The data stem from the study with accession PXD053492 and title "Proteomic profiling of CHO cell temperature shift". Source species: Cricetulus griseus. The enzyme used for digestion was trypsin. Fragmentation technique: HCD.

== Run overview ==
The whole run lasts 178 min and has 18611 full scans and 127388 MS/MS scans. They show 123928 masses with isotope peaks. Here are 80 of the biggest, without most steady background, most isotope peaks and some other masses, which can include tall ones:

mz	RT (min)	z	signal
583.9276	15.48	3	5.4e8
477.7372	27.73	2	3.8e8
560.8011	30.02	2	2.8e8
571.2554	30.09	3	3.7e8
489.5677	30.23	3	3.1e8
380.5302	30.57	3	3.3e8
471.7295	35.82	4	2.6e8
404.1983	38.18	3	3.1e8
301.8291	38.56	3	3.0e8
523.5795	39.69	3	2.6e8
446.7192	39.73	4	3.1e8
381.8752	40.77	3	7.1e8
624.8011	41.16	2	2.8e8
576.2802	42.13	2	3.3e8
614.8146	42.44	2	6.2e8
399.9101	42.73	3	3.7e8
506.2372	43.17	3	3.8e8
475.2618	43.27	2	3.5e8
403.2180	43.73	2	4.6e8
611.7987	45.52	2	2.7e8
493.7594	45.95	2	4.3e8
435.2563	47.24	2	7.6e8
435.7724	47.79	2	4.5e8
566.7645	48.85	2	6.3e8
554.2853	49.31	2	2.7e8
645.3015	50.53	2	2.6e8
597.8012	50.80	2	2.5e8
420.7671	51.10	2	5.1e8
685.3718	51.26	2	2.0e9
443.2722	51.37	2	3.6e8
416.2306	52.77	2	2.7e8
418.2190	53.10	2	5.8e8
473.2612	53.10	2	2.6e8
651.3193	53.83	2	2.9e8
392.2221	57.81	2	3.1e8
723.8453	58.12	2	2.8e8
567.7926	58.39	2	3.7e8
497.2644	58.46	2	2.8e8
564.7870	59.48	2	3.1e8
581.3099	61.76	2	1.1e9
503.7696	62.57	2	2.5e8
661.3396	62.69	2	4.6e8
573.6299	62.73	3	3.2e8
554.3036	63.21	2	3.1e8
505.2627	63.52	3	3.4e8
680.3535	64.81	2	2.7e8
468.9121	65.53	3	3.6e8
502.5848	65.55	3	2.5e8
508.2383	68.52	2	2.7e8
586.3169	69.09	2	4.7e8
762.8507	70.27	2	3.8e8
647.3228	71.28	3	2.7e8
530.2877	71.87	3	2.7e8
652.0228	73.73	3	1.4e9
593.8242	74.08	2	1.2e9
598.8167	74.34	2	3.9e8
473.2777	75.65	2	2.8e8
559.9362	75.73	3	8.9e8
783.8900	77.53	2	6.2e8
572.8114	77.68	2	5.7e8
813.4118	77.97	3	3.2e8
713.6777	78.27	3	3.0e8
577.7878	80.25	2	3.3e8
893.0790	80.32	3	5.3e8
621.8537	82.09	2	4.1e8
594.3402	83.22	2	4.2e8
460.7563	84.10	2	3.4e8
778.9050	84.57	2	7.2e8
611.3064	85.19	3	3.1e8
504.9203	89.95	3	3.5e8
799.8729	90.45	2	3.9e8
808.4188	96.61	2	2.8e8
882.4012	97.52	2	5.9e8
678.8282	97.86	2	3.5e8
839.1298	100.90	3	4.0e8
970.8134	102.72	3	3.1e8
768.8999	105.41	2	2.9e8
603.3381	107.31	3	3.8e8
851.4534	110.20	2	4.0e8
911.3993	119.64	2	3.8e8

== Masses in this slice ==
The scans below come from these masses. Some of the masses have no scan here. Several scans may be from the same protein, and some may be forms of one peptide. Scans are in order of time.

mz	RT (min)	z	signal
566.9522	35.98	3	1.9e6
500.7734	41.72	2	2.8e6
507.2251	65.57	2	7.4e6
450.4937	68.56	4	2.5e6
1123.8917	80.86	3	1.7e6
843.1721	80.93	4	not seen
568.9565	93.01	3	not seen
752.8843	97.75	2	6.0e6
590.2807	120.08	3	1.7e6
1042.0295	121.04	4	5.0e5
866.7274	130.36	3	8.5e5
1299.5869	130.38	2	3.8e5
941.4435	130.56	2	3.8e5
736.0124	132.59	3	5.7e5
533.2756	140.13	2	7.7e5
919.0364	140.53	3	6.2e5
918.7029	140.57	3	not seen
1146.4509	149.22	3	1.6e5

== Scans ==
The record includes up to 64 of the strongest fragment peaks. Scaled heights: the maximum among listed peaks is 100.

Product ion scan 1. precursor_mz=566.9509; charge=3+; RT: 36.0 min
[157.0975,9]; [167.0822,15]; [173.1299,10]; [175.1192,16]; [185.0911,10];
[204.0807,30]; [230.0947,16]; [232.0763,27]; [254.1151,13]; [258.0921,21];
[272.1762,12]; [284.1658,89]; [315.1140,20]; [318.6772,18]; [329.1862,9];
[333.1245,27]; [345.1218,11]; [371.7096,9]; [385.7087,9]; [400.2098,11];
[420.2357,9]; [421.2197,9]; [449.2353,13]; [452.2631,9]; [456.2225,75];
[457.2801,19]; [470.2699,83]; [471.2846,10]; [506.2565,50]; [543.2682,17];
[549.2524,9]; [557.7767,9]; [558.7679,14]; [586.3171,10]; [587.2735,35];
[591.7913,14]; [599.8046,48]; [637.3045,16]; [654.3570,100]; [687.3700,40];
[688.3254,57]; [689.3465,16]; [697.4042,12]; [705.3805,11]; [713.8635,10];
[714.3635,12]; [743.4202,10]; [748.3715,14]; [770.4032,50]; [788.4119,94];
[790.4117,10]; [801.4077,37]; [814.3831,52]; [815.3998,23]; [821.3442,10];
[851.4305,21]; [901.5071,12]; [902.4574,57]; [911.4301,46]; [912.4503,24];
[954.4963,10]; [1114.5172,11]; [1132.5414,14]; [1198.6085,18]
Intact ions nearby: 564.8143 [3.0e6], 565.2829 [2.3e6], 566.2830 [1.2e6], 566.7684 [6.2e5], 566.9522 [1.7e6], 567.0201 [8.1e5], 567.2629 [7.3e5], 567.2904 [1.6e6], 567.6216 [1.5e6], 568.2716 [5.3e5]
Proposed peptide: KTQVTETPC[+57.0215]SPPTPR [almost certain]
Protein: Kelch domain containing 4 (Klhdc4, G3GRV0)
Labelled peaks: 654.3570 is y6, 788.4119 is b7, 284.1658 is y5^2+, 470.2699 is y4, 456.2225 is y8^2+, 814.3831 is y7, 770.4032 is b7-H2O, 911.4301 is y8, 687.3700 is b6, 258.0921 is int(PC[+57.0215]), 457.2801 is b4, 318.6772 is y6-H2O^2+, 230.0947 is int(PC[+57.0215]-CO), 175.1192 is y1, 167.0822 is int(SP-H2O), 1132.5414 is b10, 272.1762 is y2, 1114.5172 is b10-H2O, 345.1218 is int(PC[+57.0215]S), 185.0911 is int(SP), 385.7087 is b7-H2O^2+, 157.0975 is int(SP-CO), 452.2631 is y4-H2O
Looks chimeric with: C[+57.0215]ATITPDEAR (2+, m/z 567.26): 232.0763 is b2, 333.1245 is b3, 688.3254 is y6, 801.4077 is y7, 902.4574 is y8

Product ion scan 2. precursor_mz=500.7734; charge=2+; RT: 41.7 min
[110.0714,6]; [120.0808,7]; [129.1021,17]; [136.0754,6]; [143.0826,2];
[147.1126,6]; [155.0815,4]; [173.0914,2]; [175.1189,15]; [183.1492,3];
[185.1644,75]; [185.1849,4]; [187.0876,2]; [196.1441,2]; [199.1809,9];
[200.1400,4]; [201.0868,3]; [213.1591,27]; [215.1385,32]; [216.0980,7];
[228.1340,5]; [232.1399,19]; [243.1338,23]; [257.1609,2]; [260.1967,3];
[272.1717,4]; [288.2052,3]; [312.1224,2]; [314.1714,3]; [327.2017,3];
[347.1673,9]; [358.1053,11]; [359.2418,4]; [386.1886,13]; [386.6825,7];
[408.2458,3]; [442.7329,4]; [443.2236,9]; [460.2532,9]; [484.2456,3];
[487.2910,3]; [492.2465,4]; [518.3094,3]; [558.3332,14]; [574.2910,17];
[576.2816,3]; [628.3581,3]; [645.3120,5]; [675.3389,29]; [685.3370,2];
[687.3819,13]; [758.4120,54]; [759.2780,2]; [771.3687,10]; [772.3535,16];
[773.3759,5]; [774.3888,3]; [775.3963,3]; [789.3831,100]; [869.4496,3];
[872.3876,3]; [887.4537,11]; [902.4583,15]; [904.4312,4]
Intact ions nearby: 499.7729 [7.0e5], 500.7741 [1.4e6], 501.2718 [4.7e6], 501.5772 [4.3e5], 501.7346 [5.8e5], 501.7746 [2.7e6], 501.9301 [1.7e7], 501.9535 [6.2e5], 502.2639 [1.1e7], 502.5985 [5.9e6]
Proposed peptide: LEAEAQALR [almost certain]
Protein: Pre-B-cell leukemia transcription factor-interacting protein 1 isoform X1 (Pbxip1, A0A9J7J9V7)
Labelled peaks: 758.4120 is y7, 215.1385 is a2, 243.1338 is b2, 175.1189 is y1, 558.3332 is y5, 687.3819 is y6, 887.4537 is y8, 359.2418 is y3, 869.4496 is y8-H2O, 314.1714 is b3, 288.2052 is y2, 487.2910 is y4

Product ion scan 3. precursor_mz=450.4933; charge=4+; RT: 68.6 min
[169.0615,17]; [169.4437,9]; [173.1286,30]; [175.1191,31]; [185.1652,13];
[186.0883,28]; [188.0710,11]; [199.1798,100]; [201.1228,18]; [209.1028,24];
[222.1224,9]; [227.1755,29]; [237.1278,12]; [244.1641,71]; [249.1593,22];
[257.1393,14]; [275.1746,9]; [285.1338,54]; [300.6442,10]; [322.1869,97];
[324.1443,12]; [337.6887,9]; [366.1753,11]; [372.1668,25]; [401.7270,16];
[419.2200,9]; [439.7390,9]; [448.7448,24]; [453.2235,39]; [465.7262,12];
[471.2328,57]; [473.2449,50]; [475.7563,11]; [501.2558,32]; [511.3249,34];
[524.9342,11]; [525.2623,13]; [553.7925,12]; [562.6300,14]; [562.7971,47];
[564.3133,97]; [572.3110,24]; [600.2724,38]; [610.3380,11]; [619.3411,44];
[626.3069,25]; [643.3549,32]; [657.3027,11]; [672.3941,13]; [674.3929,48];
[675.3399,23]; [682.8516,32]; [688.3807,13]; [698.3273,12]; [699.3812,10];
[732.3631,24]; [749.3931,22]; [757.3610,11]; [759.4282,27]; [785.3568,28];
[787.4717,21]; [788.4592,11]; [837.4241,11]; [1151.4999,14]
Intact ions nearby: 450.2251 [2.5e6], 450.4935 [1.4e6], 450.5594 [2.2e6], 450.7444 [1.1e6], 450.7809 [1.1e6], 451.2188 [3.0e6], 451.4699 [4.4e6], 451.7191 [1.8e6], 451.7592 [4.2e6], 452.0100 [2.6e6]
Proposed peptide: LLAHLADDLGHAVPNSR [almost certain]
Protein: Large ribosomal subunit protein mL50 (Mrpl50, A0A3L7I2Z5)
Labelled peaks: 199.1798 is a2, 473.2449 is y4, 501.2558 is y14^3+, 682.8516 is y13^2+, 643.3549 is y6, 175.1191 is y1, 227.1755 is b2, 626.3069 is y12^2+, 572.3110 is y5, 562.6300 is y16^3+, 237.1278 is y4^2+, 475.7563 is y9^2+, 524.9342 is y15^3+, 837.4241 is y8, 419.2200 is y8^2+
Looks chimeric with: HFSVEGQLEFR (3+, m/z 450.22): 285.1338 is b2, 322.1869 is y2, 372.1668 is b3, 471.2328 is b4, 564.3133 is y4, 657.3027 is b6, 749.3931 is y6, 785.3568 is b7

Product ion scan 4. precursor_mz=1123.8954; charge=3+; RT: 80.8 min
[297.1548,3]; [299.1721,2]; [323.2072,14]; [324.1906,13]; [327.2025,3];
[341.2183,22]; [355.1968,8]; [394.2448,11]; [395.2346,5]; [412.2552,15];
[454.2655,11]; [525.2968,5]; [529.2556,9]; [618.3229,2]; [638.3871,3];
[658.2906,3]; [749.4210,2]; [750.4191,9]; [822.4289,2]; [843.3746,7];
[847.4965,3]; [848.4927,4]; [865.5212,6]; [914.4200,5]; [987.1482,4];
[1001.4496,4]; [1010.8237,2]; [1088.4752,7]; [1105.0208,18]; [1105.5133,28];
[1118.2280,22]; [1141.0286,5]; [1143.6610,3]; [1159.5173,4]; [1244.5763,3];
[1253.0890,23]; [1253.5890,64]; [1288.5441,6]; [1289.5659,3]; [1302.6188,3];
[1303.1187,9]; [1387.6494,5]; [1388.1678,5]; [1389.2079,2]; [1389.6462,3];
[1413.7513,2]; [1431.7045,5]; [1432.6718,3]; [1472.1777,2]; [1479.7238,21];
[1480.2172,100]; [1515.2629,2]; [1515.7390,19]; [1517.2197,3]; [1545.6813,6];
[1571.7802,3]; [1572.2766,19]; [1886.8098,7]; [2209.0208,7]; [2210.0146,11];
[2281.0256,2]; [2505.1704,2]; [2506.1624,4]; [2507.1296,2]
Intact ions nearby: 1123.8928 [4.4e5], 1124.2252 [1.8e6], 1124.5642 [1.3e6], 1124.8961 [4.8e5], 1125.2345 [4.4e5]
Proposed peptide: QVLAPSGLVPQAPPKPEDSAVEASSAGQEPC[+57.0215]PR [almost certain]
Protein: Kelch domain containing 4 (Klhdc4, G3GRV0)
Labelled peaks: 1253.5890 is y24^2+ M+1, 1105.5133 is y21^2+ M+1, 1253.0890 is y24^2+, 341.2183 is b3, 1118.2280 is precursor-NH3^3+, 1479.7238 is y29^2+, 1105.0208 is y21^2+, 412.2552 is b4, 323.2072 is b3-H2O, 324.1906 is b3-NH3, 454.2655 is int(PSGLV), 2210.0146 is y21 M+1, 394.2448 is b4-H2O, 1303.1187 is y25^2+ M+1, 529.2556 is y4, 355.1968 is int(KPE), 843.3746 is y7, 2209.0208 is y21, 1886.8098 is y18, 1088.4752 is y10, 865.5212 is b9, 1288.5441 is y12, 1545.6813 is y15, 395.2346 is b4-NH3, 914.4200 is y8, 1387.6494 is y13, 1159.5173 is y11, 2506.1624 is y24 M+1, 848.4927 is b9-NH3, 1001.4496 is y9, 297.1548 is int(PQA), 1244.5763 is y24-NH3^2+, 1302.6188 is y25^2+, 847.4965 is b9-H2O, 1571.7802 is y31^2+, 658.2906 is y5, 1143.6610 is b12-H2O, 2505.1704 is y24, 1515.2629 is y30^2+, 749.4210 is b8-NH3

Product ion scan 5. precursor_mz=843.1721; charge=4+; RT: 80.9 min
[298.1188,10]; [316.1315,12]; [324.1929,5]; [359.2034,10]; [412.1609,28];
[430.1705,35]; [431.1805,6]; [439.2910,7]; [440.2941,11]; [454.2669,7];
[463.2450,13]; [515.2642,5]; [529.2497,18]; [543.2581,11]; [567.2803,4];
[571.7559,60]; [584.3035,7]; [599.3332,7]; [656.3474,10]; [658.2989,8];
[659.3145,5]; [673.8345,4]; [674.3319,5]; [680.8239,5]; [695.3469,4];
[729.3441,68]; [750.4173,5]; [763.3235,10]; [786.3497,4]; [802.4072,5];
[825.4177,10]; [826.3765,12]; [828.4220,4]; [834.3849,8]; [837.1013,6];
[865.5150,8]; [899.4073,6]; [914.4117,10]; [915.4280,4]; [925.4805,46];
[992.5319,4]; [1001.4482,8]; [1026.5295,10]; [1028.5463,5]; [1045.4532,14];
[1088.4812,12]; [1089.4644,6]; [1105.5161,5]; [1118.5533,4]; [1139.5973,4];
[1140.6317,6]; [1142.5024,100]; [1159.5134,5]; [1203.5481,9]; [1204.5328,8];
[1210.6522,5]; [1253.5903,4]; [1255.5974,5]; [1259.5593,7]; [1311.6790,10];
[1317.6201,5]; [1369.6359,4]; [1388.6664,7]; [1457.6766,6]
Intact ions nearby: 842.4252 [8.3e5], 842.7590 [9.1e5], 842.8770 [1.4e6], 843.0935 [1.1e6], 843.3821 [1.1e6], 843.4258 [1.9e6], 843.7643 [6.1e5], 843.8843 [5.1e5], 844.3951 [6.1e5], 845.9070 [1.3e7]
Same neutral mass as scan 4, at another charge and at about the same time. Recurring here: that scan's b9, y4, y5, y8, y9, y10 and y11.
Proposed peptide: QVLAPSGLVPQAPPKPEDSAVEASSAGQEPC[+57.0215]PR [highly likely]
Protein: Kelch domain containing 4 (Klhdc4, G3GRV0)
Labelled peaks: 1142.5024 is y11-NH3, 571.7559 is y11-NH3^2+, 529.2497 is y4, 1088.4812 is y10, 914.4117 is y8, 865.5150 is b9, 658.2989 is y5, 1001.4482 is y9, 454.2669 is int(PSGLV), 1159.5134 is y11, 324.1929 is b3-NH3, 567.2803 is int(PKPED), 1369.6359 is y13-H2O, 786.3497 is y6
Looks chimeric with: EWNLPPNAPAC[+57.0215]MER (2+, m/z 842.88): 316.1315 is b2, 430.1705 is b3, 543.2581 is b4, 763.3235 is y6, 1045.4532 is y9, 1255.5974 is y11

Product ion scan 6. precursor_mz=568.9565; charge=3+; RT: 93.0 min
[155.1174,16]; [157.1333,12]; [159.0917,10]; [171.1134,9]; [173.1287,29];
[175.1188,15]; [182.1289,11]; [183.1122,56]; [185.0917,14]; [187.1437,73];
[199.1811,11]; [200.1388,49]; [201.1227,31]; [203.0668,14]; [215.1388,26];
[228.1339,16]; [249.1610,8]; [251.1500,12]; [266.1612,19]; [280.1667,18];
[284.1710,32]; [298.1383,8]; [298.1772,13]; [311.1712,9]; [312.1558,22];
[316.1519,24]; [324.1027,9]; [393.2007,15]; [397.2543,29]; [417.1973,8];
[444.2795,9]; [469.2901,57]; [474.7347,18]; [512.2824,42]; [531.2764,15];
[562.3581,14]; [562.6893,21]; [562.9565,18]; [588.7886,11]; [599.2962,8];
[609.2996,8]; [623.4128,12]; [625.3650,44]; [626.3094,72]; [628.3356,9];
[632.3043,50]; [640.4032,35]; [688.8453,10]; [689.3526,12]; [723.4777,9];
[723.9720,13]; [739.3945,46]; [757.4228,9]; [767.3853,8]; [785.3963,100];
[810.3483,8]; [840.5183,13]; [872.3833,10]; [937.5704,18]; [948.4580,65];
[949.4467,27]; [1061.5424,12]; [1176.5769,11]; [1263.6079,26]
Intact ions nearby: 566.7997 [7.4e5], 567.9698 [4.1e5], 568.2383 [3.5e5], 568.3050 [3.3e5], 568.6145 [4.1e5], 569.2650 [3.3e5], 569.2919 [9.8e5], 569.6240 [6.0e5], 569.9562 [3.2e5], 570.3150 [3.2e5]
Proposed peptide: QVTLSDLYC[+57.0215]LDLHK [almost certain]
Protein: Kelch domain containing 4 (Klhdc4, G3GRV0)
Labelled peaks: 785.3963 is y6, 187.1437 is int(TL-CO), 626.3094 is b6-H2O, 948.4580 is y7, 183.1122 is int(VT-H2O), 632.3043 is y10^2+, 200.1388 is a2, 739.3945 is b7-H2O, 625.3650 is y5, 512.2824 is y4, 284.1710 is y2, 201.1227 is int(VT), 173.1287 is int(VT-CO), 397.2543 is y3, 1263.6079 is y10, 215.1388 is int(TL), 316.1519 is int(LSD), 312.1558 is b3-NH3, 266.1612 is y2-H2O, 562.9565 is precursor-H2O^3+, 474.7347 is y7^2+, 228.1339 is b2, 393.2007 is y6^2+, 531.2764 is y8^2+, 203.0668 is int(SD), 251.1500 is int(LH), 1061.5424 is y8, 689.3526 is y11^2+ M+1, 1176.5769 is y9, 588.7886 is y9^2+, 688.8453 is y11^2+, 324.1027 is int(YC[+57.0215]), 311.1712 is b3-H2O, 767.3853 is y6-H2O, 417.1973 is int(TLSD), 298.1383 is int(LSD-H2O)

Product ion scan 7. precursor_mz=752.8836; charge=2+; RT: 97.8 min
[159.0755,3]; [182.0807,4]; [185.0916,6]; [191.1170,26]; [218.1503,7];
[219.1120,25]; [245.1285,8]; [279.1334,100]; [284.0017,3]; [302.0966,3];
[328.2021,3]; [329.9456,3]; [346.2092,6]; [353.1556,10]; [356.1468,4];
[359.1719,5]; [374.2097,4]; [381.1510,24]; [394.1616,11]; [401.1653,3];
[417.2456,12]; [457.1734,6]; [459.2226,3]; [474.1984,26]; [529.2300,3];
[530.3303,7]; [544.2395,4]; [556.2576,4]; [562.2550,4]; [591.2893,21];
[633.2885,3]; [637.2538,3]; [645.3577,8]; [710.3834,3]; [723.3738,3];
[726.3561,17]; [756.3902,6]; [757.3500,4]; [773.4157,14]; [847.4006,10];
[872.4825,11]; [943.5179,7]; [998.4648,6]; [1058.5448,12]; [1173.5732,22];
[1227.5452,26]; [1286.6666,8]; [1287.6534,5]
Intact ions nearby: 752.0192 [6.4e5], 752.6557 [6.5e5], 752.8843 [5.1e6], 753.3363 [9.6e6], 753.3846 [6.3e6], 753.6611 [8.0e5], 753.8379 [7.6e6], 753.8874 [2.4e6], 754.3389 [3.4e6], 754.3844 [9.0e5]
Proposed peptide: AFIDDAVQDIAQAK [almost certain]
Protein: Kelch domain containing 4 (Klhdc4, G3GRV0)
Labelled peaks: 191.1170 is a2, 219.1120 is b2, 1173.5732 is y11, 773.4157 is y7, 417.2456 is y4, 1058.5448 is y10, 872.4825 is y8, 645.3577 is y6, 1286.6666 is y12, 218.1503 is y2, 943.5179 is y9, 530.3303 is y5, 346.2092 is y3, 756.3902 is y7-NH3, 562.2550 is b5, 544.2395 is b5-H2O, 633.2885 is b6, 302.0966 is int(DDA), 401.1653 is int(DDAV)
Looks chimeric with: DAGHPLYPFNDPY (2+, m/z 753.34): 182.0807 is y1, 279.1334 is y2, 381.1510 is b4, 394.1616 is y3, 591.2893 is b6, 1227.5452 is b11

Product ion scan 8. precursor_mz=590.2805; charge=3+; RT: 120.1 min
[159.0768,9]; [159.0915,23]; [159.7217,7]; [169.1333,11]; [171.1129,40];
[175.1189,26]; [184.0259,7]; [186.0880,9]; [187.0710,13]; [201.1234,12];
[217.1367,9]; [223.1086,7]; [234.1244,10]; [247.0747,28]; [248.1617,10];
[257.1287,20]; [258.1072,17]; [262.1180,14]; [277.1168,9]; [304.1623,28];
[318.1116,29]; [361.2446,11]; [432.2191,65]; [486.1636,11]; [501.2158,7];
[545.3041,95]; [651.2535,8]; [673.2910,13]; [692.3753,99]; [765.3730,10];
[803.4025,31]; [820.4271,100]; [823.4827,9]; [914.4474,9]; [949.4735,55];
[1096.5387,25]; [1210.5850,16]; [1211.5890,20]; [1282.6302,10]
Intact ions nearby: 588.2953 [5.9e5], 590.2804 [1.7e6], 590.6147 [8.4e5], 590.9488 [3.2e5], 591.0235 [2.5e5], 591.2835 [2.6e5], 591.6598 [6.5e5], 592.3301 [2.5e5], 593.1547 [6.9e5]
Proposed peptide: unassigned

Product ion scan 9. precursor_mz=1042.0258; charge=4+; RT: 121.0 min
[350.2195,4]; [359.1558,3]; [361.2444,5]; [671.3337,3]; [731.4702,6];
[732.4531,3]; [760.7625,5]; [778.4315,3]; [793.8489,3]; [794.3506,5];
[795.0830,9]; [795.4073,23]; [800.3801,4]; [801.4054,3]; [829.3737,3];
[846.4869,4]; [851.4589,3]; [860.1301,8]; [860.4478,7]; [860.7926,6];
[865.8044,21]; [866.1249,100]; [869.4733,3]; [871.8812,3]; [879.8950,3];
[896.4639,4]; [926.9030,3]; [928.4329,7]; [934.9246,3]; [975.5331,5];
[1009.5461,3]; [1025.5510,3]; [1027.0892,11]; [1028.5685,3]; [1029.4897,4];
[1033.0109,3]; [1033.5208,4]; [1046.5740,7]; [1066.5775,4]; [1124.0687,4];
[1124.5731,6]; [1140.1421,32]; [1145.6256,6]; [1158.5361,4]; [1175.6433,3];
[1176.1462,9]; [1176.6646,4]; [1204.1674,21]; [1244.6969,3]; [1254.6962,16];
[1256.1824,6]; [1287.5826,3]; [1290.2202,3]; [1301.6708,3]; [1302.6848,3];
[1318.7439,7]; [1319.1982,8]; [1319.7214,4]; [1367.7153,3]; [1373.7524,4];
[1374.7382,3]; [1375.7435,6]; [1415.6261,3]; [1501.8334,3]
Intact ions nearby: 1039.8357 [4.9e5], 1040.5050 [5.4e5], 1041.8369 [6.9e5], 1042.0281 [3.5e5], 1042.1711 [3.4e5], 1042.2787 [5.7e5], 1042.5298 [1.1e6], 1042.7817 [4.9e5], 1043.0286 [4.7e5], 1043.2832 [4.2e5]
Proposed peptide: GKVEEQEGATEQENGATGAPEPLEVIKEVVAEDGTVITIK [almost certain]
Protein: Kelch domain containing 4 (Klhdc4, G3GRV0)
Labelled peaks: 1140.1421 is y21^2+, 1204.1674 is y23^2+, 1254.6962 is y24^2+, 1027.0892 is y19^2+, 928.4329 is b9, 1318.7439 is y26^2+, 1046.5740 is y10, 731.4702 is y7, 1145.6256 is y11, 1375.7435 is y27^2+, 361.2444 is y3, 794.3506 is b15^2+ M+1, 975.5331 is y9, 1158.5361 is b11, 800.3801 is b7, 1029.4897 is b10, 846.4869 is y8, 1373.7524 is y13, 1501.8334 is y14, 671.3337 is b6, 1290.2202 is y25^2+, 934.9246 is b19-H2O^2+, 829.3737 is b16^2+, 1415.6261 is b13, 1175.6433 is y22^2+, 1244.6969 is y12, 1028.5685 is y10-H2O, 359.1558 is int(TEQ), 793.8489 is b15^2+, 879.8950 is b17^2+

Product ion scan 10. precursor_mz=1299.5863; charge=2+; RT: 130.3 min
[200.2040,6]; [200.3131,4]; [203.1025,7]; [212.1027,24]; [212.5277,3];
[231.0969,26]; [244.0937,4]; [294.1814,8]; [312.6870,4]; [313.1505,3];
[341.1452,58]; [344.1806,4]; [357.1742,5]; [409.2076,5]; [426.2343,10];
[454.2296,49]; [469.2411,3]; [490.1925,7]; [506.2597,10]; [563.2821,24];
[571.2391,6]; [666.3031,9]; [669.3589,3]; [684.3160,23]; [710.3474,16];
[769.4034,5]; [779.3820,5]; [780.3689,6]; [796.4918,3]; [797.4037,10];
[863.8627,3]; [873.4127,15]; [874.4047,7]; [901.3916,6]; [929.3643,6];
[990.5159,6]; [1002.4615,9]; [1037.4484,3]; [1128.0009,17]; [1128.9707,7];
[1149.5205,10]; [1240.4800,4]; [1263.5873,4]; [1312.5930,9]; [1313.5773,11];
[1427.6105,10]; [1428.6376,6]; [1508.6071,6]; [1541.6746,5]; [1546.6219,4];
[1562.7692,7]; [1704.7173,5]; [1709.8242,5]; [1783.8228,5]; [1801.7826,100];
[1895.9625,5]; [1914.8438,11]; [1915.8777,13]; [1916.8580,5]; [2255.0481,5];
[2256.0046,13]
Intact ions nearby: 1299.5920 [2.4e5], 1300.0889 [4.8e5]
Proposed peptide: TEIPNELPYNDYFEYFGPDFK [almost certain]
Protein: Histone deacetylase 1 (Hdac1, G3H942)
Labelled peaks: 1801.7826 is y14, 341.1452 is int(PNE), 454.2296 is int(EIPN), 231.0969 is b2, 563.2821 is y5, 212.1027 is int(PN), 684.3160 is b6, 1128.0009 is y18^2+, 710.3474 is y6, 873.4127 is y7, 1914.8438 is y15, 506.2597 is y4, 1427.6105 is y11, 797.4037 is b7, 1149.5205 is y9, 666.3031 is b6-H2O, 1002.4615 is y8, 1312.5930 is y10, 294.1814 is y2, 490.1925 is int(PYND), 203.1025 is a2, 780.3689 is b7-NH3, 901.3916 is y14^2+, 1541.6746 is y12, 779.3820 is b7-H2O, 409.2076 is y3, 769.4034 is a7, 357.1742 is int(NEL), 1704.7173 is y13, 244.0937 is int(NE), 344.1806 is b3

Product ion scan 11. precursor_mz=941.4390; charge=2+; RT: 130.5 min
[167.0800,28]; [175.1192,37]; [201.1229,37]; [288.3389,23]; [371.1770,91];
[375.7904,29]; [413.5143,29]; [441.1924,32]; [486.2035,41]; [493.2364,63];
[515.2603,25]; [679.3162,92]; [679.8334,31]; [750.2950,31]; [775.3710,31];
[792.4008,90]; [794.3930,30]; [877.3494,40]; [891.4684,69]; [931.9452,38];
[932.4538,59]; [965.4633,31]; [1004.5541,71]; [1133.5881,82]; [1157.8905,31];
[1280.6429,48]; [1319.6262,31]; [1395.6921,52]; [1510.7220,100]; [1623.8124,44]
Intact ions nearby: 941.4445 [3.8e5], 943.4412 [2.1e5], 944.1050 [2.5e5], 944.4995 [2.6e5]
Proposed peptide: C[+57.0215]PLDDFELVLWSSGSR picked at isotope +1 [almost certain]
Protein: DNA topoisomerase (Top3b, G3HFY0)
Labelled peaks: 1510.7220 is y13, 679.3162 is y6, 371.1770 is b3, 792.4008 is y7, 1133.5881 is y10, 1004.5541 is y9, 891.4684 is y8, 493.2364 is y5, 932.4538 is precursor-H2O^2+ M+1, 1395.6921 is y12, 1623.8124 is y14, 486.2035 is b4, 877.3494 is b7, 931.9452 is precursor-H2O^2+, 175.1192 is y1, 775.3710 is y7-NH3

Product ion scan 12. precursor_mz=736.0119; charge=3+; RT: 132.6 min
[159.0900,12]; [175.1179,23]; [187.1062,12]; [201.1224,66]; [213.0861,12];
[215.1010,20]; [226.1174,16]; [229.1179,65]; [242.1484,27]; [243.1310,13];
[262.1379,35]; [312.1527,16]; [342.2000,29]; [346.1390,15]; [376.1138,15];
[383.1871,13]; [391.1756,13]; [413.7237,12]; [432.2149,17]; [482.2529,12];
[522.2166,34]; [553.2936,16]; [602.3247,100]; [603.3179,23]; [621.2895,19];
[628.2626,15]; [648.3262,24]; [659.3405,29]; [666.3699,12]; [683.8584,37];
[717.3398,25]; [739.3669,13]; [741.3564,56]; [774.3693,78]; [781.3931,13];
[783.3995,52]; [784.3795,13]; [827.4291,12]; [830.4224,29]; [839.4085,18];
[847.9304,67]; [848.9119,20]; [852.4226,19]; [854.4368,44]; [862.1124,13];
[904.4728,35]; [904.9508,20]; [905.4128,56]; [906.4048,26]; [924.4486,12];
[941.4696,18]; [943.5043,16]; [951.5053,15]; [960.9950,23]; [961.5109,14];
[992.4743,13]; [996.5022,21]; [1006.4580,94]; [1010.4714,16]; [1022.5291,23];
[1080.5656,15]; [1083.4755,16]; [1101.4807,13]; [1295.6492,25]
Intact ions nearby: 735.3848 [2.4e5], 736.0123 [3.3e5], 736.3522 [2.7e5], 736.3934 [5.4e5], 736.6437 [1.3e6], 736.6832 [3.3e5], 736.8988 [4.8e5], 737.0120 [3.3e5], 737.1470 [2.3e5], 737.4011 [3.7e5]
Proposed peptide: DIFHDLISC[+57.0215]VTMDNLQER [almost certain]
Protein: SLIT-ROBO Rho GTPase-activating protein 2 (Srgap2, A0A9J7G1F6)
Labelled peaks: 1006.4580 is y8, 774.3693 is y6, 201.1224 is a2, 229.1179 is b2, 741.3564 is b6, 905.4128 is y7, 854.4368 is b7, 342.2000 is int(DLI), 659.3405 is y5, 175.1179 is y1, 941.4696 is b8, 432.2149 is y3, 1083.4755 is b9-H2O, 628.2626 is b5

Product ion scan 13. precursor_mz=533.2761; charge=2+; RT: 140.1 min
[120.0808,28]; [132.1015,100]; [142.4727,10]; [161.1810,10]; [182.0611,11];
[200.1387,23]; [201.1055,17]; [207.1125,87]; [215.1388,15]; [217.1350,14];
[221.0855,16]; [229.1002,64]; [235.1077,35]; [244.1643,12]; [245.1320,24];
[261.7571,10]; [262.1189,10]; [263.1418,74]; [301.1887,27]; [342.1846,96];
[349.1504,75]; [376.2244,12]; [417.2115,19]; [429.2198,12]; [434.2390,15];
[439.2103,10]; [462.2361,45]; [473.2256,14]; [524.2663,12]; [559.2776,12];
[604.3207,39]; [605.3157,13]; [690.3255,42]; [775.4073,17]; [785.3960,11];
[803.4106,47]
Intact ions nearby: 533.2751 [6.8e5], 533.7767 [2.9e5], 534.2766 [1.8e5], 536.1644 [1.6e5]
Proposed peptide: SFNLPMLML [almost certain]
Protein: Histone deacetylase 1 (Hdac1, G3H942)
Labelled peaks: 132.1015 is y1, 342.1846 is int(LPM), 207.1125 is a2, 349.1504 is b3, 263.1418 is y2, 229.1002 is int(PM), 803.4106 is b7, 462.2361 is b4, 690.3255 is b6, 604.3207 is y5, 235.1077 is b2, 120.0808 is imm. F, 245.1320 is y2-H2O, 201.1055 is int(PM-CO), 434.2390 is a4, 473.2256 is int(PMLM), 376.2244 is y3, 524.2663 is precursor-H2O^2+, 785.3960 is b7-H2O, 262.1189 is int(FN)

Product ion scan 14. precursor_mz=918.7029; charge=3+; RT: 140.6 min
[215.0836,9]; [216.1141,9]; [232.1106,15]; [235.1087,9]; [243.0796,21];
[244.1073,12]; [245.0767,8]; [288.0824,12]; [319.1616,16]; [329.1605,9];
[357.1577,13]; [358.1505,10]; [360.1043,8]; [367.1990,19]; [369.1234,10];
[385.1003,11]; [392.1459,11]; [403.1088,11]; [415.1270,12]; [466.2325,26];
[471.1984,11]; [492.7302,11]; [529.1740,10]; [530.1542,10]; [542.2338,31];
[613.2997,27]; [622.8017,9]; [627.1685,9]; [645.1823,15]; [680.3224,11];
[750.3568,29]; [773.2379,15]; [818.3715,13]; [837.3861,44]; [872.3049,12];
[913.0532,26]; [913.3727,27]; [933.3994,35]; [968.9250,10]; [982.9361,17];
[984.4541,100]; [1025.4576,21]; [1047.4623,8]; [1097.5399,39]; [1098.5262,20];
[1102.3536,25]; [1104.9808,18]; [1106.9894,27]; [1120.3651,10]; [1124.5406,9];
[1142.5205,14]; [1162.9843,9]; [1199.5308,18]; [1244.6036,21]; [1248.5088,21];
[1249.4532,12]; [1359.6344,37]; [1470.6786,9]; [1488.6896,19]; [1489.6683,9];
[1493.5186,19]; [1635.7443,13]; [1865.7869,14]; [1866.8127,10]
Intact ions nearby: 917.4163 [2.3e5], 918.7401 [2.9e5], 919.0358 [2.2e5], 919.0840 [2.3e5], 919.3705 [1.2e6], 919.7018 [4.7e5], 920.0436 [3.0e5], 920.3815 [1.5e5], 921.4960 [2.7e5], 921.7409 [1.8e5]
Proposed peptide: [-17.0265]-QM[+15.9949]GDDDEVDDFEDFIFSHFFGDK [highly likely]
Protein: Pre-B-cell leukemia transcription factor-interacting protein 1 isoform X1 (Pbxip1, A0A9J7J9V7)
Labelled peaks: 984.4541 is y8, 837.3861 is y7, 1097.5399 is y9, 1359.6344 is y11, 933.3994 is y15^2+, 750.3568 is y6, 613.2997 is y5, 466.2325 is y4, 1248.5088 is y21^2+, 1244.6036 is y10, 1488.6896 is y12, 1104.9808 is y18^2+, 982.9361 is y16^2+, 319.1616 is y3, 1865.7869 is y15, 818.3715 is y13^2+, 1635.7443 is y13, 288.0824 is int(GDD), 492.7302 is y8^2+, 392.1459 is int(DFE), 403.1088 is int(GDDD), 680.3224 is y11^2+, 1470.6786 is y12-H2O, 235.1087 is int(FS), 622.8017 is y10^2+, 1047.4623 is y17^2+, 360.1043 is int(DDE), 245.0767 is int(DE)

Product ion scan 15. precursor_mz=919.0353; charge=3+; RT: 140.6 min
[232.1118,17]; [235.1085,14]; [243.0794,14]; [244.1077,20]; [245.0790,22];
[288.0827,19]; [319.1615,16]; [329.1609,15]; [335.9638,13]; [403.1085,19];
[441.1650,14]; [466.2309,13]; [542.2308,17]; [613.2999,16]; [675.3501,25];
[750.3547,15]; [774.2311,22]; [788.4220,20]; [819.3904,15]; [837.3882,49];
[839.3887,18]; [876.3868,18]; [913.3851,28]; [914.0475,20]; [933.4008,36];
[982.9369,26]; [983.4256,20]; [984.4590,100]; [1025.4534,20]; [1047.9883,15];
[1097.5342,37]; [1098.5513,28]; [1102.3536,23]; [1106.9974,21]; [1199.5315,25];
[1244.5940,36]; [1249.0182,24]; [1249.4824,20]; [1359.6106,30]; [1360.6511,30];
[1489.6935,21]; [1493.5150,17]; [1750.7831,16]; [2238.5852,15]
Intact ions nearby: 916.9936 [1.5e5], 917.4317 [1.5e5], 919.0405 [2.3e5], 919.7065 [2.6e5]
Against scan 14, the neutral mass is about 1.00 Da heavier. The peaks in common include scan 14's y6, y7, y8, y9, y10, y11, y15^2+ and y16^2+.
Proposed peptide: QMGDDDEVDDFEDFIFSHFFGDK [almost certain]
Protein: Pre-B-cell leukemia transcription factor-interacting protein 1 isoform X1 (Pbxip1, A0A9J7J9V7)
Labelled peaks: 984.4590 is y8, 837.3882 is y7, 1097.5342 is y9, 933.4008 is y15^2+, 1244.5940 is y10, 1359.6106 is y11, 913.3851 is precursor-NH3^3+, 982.9369 is y16^2+, 1102.3536 is b10-H2O, 774.2311 is b7-NH3, 288.0827 is int(GDD), 403.1085 is int(GDDD), 232.1118 is a2, 1493.5150 is b13-H2O, 613.2999 is y5, 1750.7831 is y14, 319.1615 is y3, 819.3904 is y7-H2O, 750.3547 is y6, 235.1085 is int(FS), 243.0794 is b2-NH3, 466.2309 is y4

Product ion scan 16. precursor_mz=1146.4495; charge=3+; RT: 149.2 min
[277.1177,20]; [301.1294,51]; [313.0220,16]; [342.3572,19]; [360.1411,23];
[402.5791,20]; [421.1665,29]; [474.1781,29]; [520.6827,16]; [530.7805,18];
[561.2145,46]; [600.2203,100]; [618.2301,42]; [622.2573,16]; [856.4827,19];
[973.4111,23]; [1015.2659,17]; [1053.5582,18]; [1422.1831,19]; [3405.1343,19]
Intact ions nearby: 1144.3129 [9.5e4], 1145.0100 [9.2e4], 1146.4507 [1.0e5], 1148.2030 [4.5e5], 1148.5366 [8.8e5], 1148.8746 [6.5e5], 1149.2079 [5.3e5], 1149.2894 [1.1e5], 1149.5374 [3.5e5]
Proposed peptide: none found

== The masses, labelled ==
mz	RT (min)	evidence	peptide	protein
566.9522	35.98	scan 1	KTQVTETPC[+57.0215]SPPTPR	Klhdc4
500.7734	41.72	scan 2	LEAEAQALR	Pbxip1
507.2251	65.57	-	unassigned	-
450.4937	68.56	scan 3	LLAHLADDLGHAVPNSR	Mrpl50
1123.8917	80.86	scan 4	QVLAPSGLVPQAPPKPEDSAVEASSAGQEPC[+57.0215]PR	Klhdc4
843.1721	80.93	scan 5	QVLAPSGLVPQAPPKPEDSAVEASSAGQEPC[+57.0215]PR	Klhdc4
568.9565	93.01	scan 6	QVTLSDLYC[+57.0215]LDLHK	Klhdc4
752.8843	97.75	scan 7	AFIDDAVQDIAQAK	Klhdc4
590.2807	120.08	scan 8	unassigned	-
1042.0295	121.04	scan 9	GKVEEQEGATEQENGATGAPEPLEVIKEVVAEDGTVITIK	Klhdc4
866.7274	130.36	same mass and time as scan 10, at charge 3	TEIPNELPYNDYFEYFGPDFK	Hdac1
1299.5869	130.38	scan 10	TEIPNELPYNDYFEYFGPDFK	Hdac1
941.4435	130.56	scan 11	C[+57.0215]PLDDFELVLWSSGSR picked at isotope +1	Top3b
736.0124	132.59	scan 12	DIFHDLISC[+57.0215]VTMDNLQER	Srgap2
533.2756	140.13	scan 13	SFNLPMLML	Hdac1
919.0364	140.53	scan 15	QMGDDDEVDDFEDFIFSHFFGDK	Pbxip1
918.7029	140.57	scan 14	[-17.0265]-QM[+15.9949]GDDDEVDDFEDFIFSHFFGDK	Pbxip1
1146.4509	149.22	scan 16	unassigned	-

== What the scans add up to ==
- Scans 1, 4, 5, 6, 7 and 9: 5 peptides of Kelch domain containing 4 (Klhdc4, G3GRV0). These scans cover residues 50-64, 360-432, 457-470 and 575-588 of its 589 residues.
- Scans 2, 14 and 15: 2 peptides of Pre-B-cell leukemia transcription factor-interacting protein 1 isoform X1 (Pbxip1, A0A9J7J9V7). These scans cover residues 387-395 and 748-770 of its 805 residues.
- Scans 10 and 13: 2 peptides of Histone deacetylase 1 (Hdac1, G3H942). These scans cover residues 290-298 and 322-342 of its 482 residues.